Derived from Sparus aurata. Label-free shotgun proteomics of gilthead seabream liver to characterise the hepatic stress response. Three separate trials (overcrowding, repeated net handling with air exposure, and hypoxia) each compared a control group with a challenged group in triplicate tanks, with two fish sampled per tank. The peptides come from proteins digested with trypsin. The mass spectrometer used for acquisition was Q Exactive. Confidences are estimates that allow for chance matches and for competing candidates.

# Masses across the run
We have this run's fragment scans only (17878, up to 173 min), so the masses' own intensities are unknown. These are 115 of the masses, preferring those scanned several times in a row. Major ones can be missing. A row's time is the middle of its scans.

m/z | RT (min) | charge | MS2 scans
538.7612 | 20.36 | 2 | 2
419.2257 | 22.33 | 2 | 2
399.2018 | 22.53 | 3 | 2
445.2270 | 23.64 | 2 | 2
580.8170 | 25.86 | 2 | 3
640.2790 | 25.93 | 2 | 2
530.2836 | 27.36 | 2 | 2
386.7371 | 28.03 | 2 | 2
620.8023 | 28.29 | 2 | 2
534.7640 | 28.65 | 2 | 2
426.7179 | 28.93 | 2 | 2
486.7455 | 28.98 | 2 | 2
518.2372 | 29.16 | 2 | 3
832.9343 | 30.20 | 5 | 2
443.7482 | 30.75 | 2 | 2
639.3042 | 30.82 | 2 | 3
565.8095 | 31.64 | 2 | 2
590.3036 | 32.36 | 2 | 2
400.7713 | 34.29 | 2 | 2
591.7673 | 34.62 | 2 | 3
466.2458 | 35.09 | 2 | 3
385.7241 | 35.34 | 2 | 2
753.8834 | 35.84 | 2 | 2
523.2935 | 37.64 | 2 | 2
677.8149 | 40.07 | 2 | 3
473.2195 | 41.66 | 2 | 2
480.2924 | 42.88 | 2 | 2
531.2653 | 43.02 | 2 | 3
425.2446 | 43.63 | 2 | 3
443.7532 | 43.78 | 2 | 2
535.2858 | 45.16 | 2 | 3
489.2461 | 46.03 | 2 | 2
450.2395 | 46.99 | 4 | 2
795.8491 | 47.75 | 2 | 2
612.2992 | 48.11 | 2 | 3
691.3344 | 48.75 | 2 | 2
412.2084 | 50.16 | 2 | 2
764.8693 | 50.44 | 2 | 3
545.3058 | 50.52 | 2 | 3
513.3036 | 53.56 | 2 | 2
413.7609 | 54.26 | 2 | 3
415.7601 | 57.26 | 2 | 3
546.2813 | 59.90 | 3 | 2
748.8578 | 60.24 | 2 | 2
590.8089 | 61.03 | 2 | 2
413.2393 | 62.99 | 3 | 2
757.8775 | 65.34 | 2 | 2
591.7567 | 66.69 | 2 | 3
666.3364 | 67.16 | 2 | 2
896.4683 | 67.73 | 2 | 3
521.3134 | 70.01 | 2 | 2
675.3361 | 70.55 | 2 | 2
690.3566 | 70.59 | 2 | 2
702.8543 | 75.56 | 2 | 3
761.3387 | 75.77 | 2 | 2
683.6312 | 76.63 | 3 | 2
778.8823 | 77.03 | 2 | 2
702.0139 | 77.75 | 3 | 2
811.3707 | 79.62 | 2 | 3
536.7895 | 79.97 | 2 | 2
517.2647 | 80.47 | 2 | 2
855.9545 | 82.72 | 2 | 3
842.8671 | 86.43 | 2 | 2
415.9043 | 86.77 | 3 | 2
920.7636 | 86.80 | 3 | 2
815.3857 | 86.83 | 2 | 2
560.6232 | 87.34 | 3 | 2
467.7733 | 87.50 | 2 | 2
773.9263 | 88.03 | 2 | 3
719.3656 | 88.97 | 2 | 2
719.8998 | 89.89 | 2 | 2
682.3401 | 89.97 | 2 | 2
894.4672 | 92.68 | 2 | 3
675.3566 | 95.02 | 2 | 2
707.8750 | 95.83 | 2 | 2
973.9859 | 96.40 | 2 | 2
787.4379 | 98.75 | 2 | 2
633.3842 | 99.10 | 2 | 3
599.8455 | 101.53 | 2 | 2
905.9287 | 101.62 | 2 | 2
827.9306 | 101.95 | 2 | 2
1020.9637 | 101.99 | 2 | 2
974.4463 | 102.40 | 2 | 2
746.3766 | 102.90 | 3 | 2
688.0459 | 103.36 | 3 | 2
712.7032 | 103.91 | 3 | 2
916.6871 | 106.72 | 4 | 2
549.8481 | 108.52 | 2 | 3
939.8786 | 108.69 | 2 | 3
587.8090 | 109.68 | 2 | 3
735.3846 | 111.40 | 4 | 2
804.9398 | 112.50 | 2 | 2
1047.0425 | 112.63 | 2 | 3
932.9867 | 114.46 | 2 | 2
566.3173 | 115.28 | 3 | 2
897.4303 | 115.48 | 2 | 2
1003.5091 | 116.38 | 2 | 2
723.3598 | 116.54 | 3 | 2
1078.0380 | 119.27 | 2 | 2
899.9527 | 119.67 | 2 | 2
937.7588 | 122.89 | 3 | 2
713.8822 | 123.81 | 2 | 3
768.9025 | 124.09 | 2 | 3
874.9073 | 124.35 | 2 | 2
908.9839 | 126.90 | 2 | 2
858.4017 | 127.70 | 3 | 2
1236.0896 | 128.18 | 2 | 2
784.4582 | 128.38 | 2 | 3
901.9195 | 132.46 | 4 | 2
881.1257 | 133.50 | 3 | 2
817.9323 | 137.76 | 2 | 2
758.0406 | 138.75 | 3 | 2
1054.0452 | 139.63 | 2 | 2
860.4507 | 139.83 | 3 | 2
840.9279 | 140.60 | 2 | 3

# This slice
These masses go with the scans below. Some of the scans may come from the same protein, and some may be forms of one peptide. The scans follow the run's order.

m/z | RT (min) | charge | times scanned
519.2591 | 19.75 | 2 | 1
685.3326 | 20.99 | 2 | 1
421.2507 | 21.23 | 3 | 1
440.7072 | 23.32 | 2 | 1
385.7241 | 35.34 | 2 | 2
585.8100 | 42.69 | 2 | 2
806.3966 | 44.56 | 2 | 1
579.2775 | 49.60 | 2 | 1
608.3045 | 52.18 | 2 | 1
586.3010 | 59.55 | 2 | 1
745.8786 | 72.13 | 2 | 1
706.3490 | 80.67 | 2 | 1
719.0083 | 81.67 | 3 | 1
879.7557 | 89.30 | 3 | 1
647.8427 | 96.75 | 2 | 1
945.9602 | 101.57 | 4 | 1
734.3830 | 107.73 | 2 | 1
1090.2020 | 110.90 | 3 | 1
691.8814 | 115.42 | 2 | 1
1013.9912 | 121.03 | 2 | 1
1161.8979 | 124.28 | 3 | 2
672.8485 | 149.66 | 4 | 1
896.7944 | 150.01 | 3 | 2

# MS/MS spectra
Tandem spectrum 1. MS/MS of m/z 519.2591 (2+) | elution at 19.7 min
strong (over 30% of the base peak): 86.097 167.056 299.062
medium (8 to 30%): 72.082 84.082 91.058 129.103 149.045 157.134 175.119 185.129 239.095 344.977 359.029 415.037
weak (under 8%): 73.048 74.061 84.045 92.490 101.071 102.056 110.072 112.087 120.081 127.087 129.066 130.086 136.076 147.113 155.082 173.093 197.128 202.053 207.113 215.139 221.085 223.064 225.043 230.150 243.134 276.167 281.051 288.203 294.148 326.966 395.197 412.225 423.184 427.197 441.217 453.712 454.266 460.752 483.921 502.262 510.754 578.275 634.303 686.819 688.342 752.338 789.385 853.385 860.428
Marked peaks:
m/z 147.113: y1
m/z 294.148: y2
m/z 441.217: y3
m/z 578.275: y4
m/z 752.338: y6
m/z 853.385: y7
m/z 427.197: y7++
m/z 185.129: b2
m/z 129.103: y1-H2O
m/z 130.086: y1-NH3
m/z 230.150: y2-CH4SO
m/z 688.342: y6-CH4SO
m/z 789.385: y7-CH4SO
m/z 395.197: y7-CH4SO++
m/z 860.428: y8-CH4SO
m/z 453.712: y8-H2O++
m/z 157.134: a2
m/z 74.061: immonium T
m/z 84.082: immonium K-NH3
m/z 86.097: immonium L/I
m/z 110.072: immonium H
m/z 120.081: immonium F
Assignment: LATSSHFM(+15.99)K, 99%
Source protein: Acyl carrier protein (NDUFAB1, A0A671XPQ0)

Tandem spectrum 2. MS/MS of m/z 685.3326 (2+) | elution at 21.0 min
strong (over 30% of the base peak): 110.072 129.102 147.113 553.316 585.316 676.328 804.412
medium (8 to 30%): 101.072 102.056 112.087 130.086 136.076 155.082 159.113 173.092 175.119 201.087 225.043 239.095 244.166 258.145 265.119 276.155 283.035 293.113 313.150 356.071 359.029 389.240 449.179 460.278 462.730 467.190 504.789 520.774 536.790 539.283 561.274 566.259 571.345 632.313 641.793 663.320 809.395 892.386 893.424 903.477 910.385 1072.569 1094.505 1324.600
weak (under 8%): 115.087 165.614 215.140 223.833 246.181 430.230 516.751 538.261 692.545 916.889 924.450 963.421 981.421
Marked peaks:
m/z 147.113: y1
m/z 276.155: y2
m/z 389.240: y3
m/z 460.278: y4
m/z 804.412: y7
m/z 903.477: y8
m/z 520.774: y9++
m/z 201.087: b2
m/z 467.190: b4
m/z 566.259: b5
m/z 910.385: b8
m/z 981.421: b9
m/z 1094.505: b10
m/z 129.102: y1-H2O
m/z 130.086: y1-NH3
m/z 258.145: y2-H2O
m/z 449.179: b4-H2O
m/z 892.386: b8-H2O
m/z 963.421: b9-H2O
m/z 102.056: a1
m/z 173.092: a2
m/z 538.261: a5
m/z 676.328: prec-H2O++
m/z 101.072: immonium Q
m/z 110.072: immonium H
Assignment: EAEHVSQEALEK, 99%
Source protein: Golgin B1 (golgb1, A0A671VXN4)

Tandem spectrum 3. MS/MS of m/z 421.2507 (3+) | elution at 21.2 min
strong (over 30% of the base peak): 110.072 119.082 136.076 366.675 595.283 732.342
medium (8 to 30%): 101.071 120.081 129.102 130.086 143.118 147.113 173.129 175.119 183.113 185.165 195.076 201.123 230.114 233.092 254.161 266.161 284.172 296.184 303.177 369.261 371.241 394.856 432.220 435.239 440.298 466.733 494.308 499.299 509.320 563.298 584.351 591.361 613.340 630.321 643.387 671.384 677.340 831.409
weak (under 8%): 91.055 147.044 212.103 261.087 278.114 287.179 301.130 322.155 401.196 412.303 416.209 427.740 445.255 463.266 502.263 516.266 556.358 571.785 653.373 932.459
Marked peaks:
m/z 147.113: y1
m/z 284.172: y2
m/z 494.308: y4
m/z 591.361: y5
m/z 296.184: y5++
m/z 369.261: b3
m/z 440.298: b4
m/z 584.351: b6
m/z 671.384: b7
m/z 129.102: y1-H2O
m/z 130.086: y1-NH3
m/z 266.161: y2-H2O
m/z 509.320: b5-H2O
m/z 653.373: b7-H2O
m/z 412.303: a4
m/z 556.358: a6
m/z 643.387: a7
m/z 445.255: internal-PPIH
m/z 110.072: immonium H
Assignment: RLVASGSPPIHK, 99%
Source protein: Peroxisomal bifunctional enzyme (EHHADH, A0A671Z256)

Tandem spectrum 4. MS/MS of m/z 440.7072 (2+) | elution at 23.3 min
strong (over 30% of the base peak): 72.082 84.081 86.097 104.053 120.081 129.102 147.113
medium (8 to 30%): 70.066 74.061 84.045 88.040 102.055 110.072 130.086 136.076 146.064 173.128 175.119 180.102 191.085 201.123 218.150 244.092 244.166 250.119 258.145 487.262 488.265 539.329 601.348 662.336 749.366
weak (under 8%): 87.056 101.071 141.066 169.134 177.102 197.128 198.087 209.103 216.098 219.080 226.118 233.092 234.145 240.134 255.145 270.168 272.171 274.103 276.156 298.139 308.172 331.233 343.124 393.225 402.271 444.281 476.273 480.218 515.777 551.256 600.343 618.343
Marked peaks:
m/z 147.113: y1
m/z 276.156: y2
m/z 476.273: y4
m/z 662.336: y6
m/z 749.366: y7
m/z 219.080: b2
m/z 129.102: y1-H2O
m/z 130.086: y1-NH3
m/z 258.145: y2-H2O
m/z 191.085: a2
m/z 274.103: internal-SAD
m/z 84.045: immonium E-H2O
m/z 84.081: immonium K-NH3
m/z 86.097: immonium L/I
m/z 88.040: immonium D
m/z 102.055: immonium E
m/z 104.053: immonium M
Assignment: MSADSIEK, 98%
Source protein: Malignant T-cell-amplified sequence (MCTS2, A0A671WDS0)

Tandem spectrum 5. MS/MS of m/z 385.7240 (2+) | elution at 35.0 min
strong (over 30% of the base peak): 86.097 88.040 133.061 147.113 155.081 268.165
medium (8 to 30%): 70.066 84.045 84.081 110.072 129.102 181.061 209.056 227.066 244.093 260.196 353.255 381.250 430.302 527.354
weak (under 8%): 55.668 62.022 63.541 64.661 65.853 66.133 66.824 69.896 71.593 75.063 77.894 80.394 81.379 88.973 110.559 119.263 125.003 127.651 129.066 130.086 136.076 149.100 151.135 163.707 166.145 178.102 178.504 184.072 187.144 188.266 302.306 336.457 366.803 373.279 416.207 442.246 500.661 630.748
Marked peaks:
m/z 147.113: y1
m/z 260.196: y2
m/z 373.279: y3
m/z 430.302: y4
m/z 527.354: y5
m/z 244.093: b2
m/z 129.102: y1-H2O
m/z 130.086: y1-NH3
m/z 227.066: b2-NH3
m/z 88.040: a1
m/z 268.165: internal-PGL
m/z 381.250: internal-PGLL
m/z 70.066: immonium P
m/z 84.045: immonium Q-NH3
m/z 84.081: immonium K-NH3
m/z 86.097: immonium L/I
Assignment: DQPGLLK, 85%
Source protein: Formimidoyltransferase-cyclodeaminase (FTCD, A0A671YZ77)

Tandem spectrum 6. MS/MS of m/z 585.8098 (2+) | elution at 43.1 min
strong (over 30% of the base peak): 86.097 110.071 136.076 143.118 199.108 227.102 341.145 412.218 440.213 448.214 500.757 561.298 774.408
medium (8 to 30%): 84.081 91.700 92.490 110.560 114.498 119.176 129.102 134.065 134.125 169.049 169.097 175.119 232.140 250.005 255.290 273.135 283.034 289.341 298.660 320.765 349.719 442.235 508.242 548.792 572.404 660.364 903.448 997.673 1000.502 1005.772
Marked peaks:
m/z 175.119: y1
m/z 232.140: y2
m/z 448.214: y4
m/z 561.298: y5
m/z 660.364: y6
m/z 774.408: y7
m/z 903.448: y8
m/z 1000.502: y9
m/z 500.757: y9++
m/z 143.118: a2
m/z 199.108: internal-PE-CO
m/z 227.102: internal-PE
m/z 341.145: internal-PEN
m/z 440.213: internal-VPEN
m/z 86.097: immonium L/I
Assignment: AVPENVISEGR, 99%
Source protein: Sulfurtransferase (LOC115586021, A0A671WCE7)

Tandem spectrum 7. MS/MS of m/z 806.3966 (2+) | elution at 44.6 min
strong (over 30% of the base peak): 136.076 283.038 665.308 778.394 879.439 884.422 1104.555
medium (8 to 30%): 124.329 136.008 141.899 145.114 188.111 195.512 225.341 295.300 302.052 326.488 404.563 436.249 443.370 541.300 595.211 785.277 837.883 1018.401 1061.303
Marked peaks:
m/z 665.308: y6
m/z 778.394: y7
m/z 879.439: y8
m/z 1104.555: y10
m/z 136.076: immonium Y
Assignment: IGYSSPQTLSDQSTK, 90%
Source protein: long-chain-fatty-acid--CoA ligase (ACSL4, A0A671YZB9)

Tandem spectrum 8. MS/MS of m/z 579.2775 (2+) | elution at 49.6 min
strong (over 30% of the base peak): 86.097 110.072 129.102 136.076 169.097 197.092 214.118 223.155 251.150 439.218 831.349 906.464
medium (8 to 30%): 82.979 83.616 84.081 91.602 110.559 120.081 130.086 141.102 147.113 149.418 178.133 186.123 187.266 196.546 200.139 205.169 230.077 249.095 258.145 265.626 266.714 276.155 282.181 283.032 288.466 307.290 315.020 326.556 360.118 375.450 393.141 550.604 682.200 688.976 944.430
Marked peaks:
m/z 147.113: y1
m/z 276.155: y2
m/z 439.218: y3
m/z 831.349: y6
m/z 944.430: y7
m/z 214.118: b2
m/z 129.102: y1-H2O
m/z 130.086: y1-NH3
m/z 258.145: y2-H2O
m/z 197.092: b2-NH3
m/z 186.123: a2
m/z 393.141: internal-DNY
m/z 84.081: immonium K-NH3
m/z 86.097: immonium L/I
m/z 136.076: immonium Y
Assignment: VNIDNYYEK, 99%
Source protein: Catechol-O-methyltransferase domain containing 1 (COMTD1, A0A671WL19)

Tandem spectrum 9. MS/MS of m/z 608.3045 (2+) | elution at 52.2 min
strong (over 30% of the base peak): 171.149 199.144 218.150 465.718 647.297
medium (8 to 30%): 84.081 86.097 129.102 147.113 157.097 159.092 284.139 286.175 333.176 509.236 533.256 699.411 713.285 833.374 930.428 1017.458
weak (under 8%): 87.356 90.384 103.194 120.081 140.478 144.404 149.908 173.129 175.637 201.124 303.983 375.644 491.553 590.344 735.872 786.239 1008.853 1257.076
Marked peaks:
m/z 147.113: y1
m/z 218.150: y2
m/z 333.176: y3
m/z 533.256: y5
m/z 647.297: y6
m/z 833.374: y7
m/z 930.428: y8
m/z 465.718: y8++
m/z 1017.458: y9
m/z 509.236: y9++
m/z 199.144: b2
m/z 286.175: b3
m/z 129.102: y1-H2O
m/z 201.124: y2-NH3
m/z 171.149: a2
m/z 284.139: internal-PW
m/z 713.285: internal-PWNAED
m/z 84.081: immonium K-NH3
m/z 159.092: immonium W
Assignment: VVSPWNAEDAK, 99%
Source protein: Pyruvate dehydrogenase E1 component subunit beta (PDHB, A0A671XX00)

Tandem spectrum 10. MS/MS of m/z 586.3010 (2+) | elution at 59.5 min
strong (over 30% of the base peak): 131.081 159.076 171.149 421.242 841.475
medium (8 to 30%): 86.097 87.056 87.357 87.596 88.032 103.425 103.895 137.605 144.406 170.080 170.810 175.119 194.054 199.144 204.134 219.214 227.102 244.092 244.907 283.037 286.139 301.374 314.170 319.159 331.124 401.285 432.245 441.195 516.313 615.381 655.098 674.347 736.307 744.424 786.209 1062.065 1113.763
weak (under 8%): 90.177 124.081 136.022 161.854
Marked peaks:
m/z 175.119: y1
m/z 401.285: y3
m/z 516.313: y4
m/z 615.381: y5
m/z 744.424: y6
m/z 841.475: y7
m/z 421.242: y7++
m/z 159.076: b2
m/z 331.124: b4
m/z 131.081: a2
m/z 227.102: internal-PE
m/z 244.092: internal-AGD
m/z 441.195: internal-DPEV
m/z 86.097: immonium L/I
Assignment: SAGDPEVDIIR, 99%
Source protein: Scavenger receptor class B, member 2a (scarb2a, A0A671U7Z2)

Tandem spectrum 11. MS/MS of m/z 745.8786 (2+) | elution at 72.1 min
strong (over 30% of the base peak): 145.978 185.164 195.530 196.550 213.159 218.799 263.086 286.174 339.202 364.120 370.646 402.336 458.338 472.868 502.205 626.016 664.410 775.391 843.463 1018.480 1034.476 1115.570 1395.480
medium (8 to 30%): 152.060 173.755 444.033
Marked peaks:
m/z 843.463: y8
m/z 1115.570: y12
m/z 263.086: b2
Assignment: MMLSGGAPLSAATQR, 60%
Source protein: long-chain-fatty-acid--CoA ligase (ACSL4, A0A671YZB9), if the peptide is right

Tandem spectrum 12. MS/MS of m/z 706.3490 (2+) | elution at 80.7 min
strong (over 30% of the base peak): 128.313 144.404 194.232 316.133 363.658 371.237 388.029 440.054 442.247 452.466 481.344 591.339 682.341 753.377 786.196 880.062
Marked peaks:
m/z 682.341: y6
m/z 753.377: y7
m/z 316.133: b3
Assignment: MPSPFVAPYSSTK, 90%
Source protein: Hydroxysteroid (11-beta) dehydrogenase 1-like a (hsd11b1la, A0A2R2UMW1)

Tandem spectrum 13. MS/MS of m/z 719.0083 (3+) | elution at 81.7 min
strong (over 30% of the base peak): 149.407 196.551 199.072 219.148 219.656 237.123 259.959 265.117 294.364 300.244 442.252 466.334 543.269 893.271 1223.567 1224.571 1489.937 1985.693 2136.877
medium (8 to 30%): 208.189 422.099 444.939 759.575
Marked peaks:
m/z 543.269: y4
m/z 1223.567: y9
m/z 265.117: b2
m/z 237.123: a2
m/z 1224.571: y9 isotope
Assignment: TYVPGQSQAPC(+57.02)YFIHVC(+57.02)K, 60%
Source protein: Glycine N-methyltransferase (GNMT, A0A671WPK4), if the peptide is right

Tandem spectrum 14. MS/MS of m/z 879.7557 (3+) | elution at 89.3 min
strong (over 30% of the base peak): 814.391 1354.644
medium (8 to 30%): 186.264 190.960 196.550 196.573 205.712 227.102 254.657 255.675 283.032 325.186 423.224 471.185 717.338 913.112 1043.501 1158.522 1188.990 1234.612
Marked peaks:
m/z 717.338: y6
m/z 814.391: y7
m/z 1043.501: y9
m/z 1158.522: y10
m/z 1354.644: y12
m/z 325.186: b3-H2O
m/z 423.224: b4-NH3
m/z 227.102: internal-PE
Assignment: QTLPEPVMMQQPVDTQPPSQEEK, 60%
Source protein: 2',3'-cyclic-nucleotide 3'-phosphodiesterase (cnp, A0A671XM69), if the peptide is right

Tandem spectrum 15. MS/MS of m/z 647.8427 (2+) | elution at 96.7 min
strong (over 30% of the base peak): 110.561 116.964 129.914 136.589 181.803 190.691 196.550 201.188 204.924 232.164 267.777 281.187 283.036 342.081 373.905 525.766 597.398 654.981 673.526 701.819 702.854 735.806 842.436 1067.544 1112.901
Marked peaks:
m/z 842.436: y6
m/z 1067.544: y8
m/z 525.766: y8-NH3++
Assignment: INPQLYDYLR, 60%
Source protein: Si:dkey-266f7.9 (si:dkey-266f7.9, A0A671VY99), if the peptide is right

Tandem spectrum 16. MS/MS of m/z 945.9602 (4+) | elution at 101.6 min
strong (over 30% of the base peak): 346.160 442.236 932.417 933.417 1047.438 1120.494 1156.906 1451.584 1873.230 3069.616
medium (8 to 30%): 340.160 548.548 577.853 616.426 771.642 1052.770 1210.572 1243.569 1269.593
Marked peaks: no ion series assigned
Assignment: no confident match

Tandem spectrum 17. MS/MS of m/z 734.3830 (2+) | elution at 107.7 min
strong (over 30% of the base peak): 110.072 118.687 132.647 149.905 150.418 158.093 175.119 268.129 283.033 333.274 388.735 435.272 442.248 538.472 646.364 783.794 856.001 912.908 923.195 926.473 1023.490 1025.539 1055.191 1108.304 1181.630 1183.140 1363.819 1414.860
Marked peaks:
m/z 175.119: y1
m/z 435.272: y3
m/z 926.473: y7
m/z 1025.539: y8
m/z 1181.630: y10
m/z 158.093: y1-NH3
Assignment: GTQGVVTNFEIFR, 90%
Source protein: Eukaryotic translation initiation factor 3 subunit B (EIF3B, A0A671UYD8)

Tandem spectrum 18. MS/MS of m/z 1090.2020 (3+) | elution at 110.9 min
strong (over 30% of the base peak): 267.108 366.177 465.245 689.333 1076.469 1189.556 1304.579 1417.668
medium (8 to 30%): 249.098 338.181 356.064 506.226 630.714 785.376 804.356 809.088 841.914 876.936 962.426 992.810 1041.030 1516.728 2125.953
Marked peaks:
m/z 689.333: y8
m/z 804.356: y9
m/z 962.426: y11
m/z 1076.469: y12
m/z 1189.556: y13
m/z 1304.579: y14
m/z 1417.668: y15
m/z 1516.728: y16
m/z 267.108: b2
m/z 366.177: b3
m/z 465.245: b4
m/z 876.936: b16++
m/z 785.376: y17-H2O++
m/z 249.098: b2-H2O
m/z 338.181: a3
Assignment: (+42.01)-SHVVVDNPHGLDQQLAVLDLNSADGQGGGTGR, 90%
Source protein: RNA helicase (LOC115587515, A0A671TVN7)

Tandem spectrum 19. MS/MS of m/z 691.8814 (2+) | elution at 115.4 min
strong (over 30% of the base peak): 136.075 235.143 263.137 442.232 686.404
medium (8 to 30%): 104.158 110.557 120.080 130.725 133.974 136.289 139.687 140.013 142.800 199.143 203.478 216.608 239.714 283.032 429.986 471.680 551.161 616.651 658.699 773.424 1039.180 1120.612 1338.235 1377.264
Marked peaks:
m/z 686.404: y6
m/z 1120.612: y10
m/z 263.137: b2
m/z 235.143: a2
m/z 120.080: immonium F
m/z 136.075: immonium Y
Assignment: YVVTFSPLLDTK, 60%
Source protein: Eukaryotic translation initiation factor 3 subunit B (EIF3B, A0A671UYD8), if the peptide is right

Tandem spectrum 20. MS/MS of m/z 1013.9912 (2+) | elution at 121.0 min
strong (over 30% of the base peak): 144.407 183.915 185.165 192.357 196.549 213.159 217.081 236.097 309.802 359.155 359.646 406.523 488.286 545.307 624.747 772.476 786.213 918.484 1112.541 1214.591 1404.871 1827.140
Marked peaks:
m/z 488.286: y4
m/z 545.307: y5
m/z 1112.541: y10
m/z 213.159: b2
m/z 185.165: a2
m/z 359.155: internal-VGSD
Assignment: IVVGSDDQTGSFFEGPPFK, 60%
Source protein: WD repeat domain 1 (WDR1, A0A671UFW9), if the peptide is right

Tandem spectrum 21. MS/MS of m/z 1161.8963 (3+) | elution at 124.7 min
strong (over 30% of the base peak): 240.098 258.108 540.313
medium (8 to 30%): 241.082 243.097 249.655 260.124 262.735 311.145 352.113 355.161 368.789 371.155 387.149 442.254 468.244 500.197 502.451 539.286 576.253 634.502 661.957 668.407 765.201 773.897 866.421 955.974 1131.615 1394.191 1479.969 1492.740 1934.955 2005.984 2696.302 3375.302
Marked peaks:
m/z 540.313: y5
m/z 668.407: y6
m/z 1131.615: y10
m/z 1934.955: y18
m/z 2005.984: y19
m/z 1492.740: y28++
m/z 243.097: b2
m/z 371.155: b3
m/z 500.197: b4
m/z 355.161: internal-QEP
m/z 387.149: internal-EQE
m/z 468.244: internal-PEQL
Assignment: (+42.01)-AEQEPTPEQLAEIAAANEESTTSVNYKPPAQK, 90%
Source protein: Rho GDP-dissociation inhibitor 1 (ARHGDIA, A0A671YPH1)

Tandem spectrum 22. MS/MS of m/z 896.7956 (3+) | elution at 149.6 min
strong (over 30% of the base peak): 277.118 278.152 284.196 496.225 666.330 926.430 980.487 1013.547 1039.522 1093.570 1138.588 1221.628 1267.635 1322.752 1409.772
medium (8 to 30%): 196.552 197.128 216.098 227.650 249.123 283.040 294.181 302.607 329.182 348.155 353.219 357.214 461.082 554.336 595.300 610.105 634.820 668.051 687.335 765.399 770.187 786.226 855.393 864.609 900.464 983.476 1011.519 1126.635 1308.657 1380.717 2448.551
Marked peaks:
m/z 278.152: y2
m/z 496.225: y4
m/z 595.300: y5
m/z 666.330: y6
m/z 765.399: y7
m/z 980.487: y9
m/z 1093.570: y10
m/z 1221.628: y12
m/z 1308.657: y13
m/z 277.118: b2
m/z 348.155: b3
m/z 855.393: b8
m/z 926.430: b9
m/z 1039.522: b10
m/z 1138.588: b11
m/z 1267.635: b12
m/z 1380.717: b13
m/z 249.123: a2
m/z 1011.519: a10
m/z 216.098: internal-NT
m/z 329.182: internal-LNT
m/z 357.214: internal-VAVS
Assignment: FEALAAHDALVELSGALNTVAVSMMK, 99%
Source protein: Fumarate hydratase, mitochondrial (FH, A0A671VNF3)
Probably co-isolated: LGLVSPVILQSMFIFK (2+, m/z 896.53): b3 284.196, y2 294.181, y4 554.336, y7 900.464, y8 1013.547, y9 1126.635, y11 1322.752

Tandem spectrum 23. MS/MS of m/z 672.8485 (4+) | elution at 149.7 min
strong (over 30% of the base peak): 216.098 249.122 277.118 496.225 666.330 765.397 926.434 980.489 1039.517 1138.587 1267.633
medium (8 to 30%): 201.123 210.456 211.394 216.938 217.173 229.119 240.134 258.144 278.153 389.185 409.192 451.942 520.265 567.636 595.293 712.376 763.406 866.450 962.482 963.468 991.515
Same neutral mass as scan 22, at another charge and at about the same time. The peaks in common include scan 22's b11, b12, y2, y4, y5, y6, y7 and y9.
Marked peaks:
m/z 278.153: y2
m/z 409.192: y3
m/z 496.225: y4
m/z 595.293: y5
m/z 666.330: y6
m/z 765.397: y7
m/z 866.450: y8
m/z 980.489: y9
m/z 277.118: b2
m/z 926.434: b9
m/z 1039.517: b10
m/z 520.265: b10++
m/z 1138.587: b11
m/z 1267.633: b12
m/z 962.482: b19++
m/z 963.468: y9-NH3
m/z 249.122: a2
m/z 201.123: internal-LS
m/z 216.098: internal-NT
m/z 229.119: internal-VE
m/z 240.134: internal-LSG-H2O
m/z 258.144: internal-LSG
m/z 389.185: internal-AVSM
Assignment: FEALAAHDALVELSGALNTVAVSMMK, 99%
Source protein: Fumarate hydratase, mitochondrial (FH, A0A671VNF3)

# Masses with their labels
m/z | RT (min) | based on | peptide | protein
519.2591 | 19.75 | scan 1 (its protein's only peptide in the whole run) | LATSSHFM(+15.99)K | NDUFAB1 (rests on one peptide)
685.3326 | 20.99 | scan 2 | EAEHVSQEALEK | golgb1
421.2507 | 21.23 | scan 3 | RLVASGSPPIHK | EHHADH
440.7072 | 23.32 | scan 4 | MSADSIEK | MCTS2
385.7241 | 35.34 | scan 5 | DQPGLLK | FTCD
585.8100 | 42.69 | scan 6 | AVPENVISEGR | Sulfurtransferase (A0A671WCE7)
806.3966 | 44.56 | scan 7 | IGYSSPQTLSDQSTK | ACSL4
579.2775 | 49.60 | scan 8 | VNIDNYYEK | COMTD1
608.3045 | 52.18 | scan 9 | VVSPWNAEDAK | PDHB
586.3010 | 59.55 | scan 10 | SAGDPEVDIIR | scarb2a
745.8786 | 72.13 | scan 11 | MMLSGGAPLSAATQR (uncertain) | ACSL4, if the peptide is right
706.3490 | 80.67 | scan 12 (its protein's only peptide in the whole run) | MPSPFVAPYSSTK | hsd11b1la (rests on one peptide)
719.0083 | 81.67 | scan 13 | TYVPGQSQAPC(+57.02)YFIHVC(+57.02)K (uncertain) | GNMT, if the peptide is right
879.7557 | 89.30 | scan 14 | QTLPEPVMMQQPVDTQPPSQEEK (uncertain) | cnp, if the peptide is right
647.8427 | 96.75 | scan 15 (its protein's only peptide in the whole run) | INPQLYDYLR (uncertain) | si:dkey-266f7.9, if the peptide is right (rests on one peptide)
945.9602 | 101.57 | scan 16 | not assigned | -
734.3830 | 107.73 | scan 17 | GTQGVVTNFEIFR | EIF3B
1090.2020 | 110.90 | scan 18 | (+42.01)-SHVVVDNPHGLDQQLAVLDLNSADGQGGGTGR | RNA helicase (A0A671TVN7)
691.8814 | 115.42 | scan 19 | YVVTFSPLLDTK (uncertain) | EIF3B, if the peptide is right
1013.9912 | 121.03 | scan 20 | IVVGSDDQTGSFFEGPPFK (uncertain) | WDR1, if the peptide is right
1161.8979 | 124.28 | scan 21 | (+42.01)-AEQEPTPEQLAEIAAANEESTTSVNYKPPAQK | ARHGDIA
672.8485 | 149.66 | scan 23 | FEALAAHDALVELSGALNTVAVSMMK | Fumarate hydratase, mitochondrial (A0A671VNF3)
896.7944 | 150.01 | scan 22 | FEALAAHDALVELSGALNTVAVSMMK | Fumarate hydratase, mitochondrial (A0A671VNF3)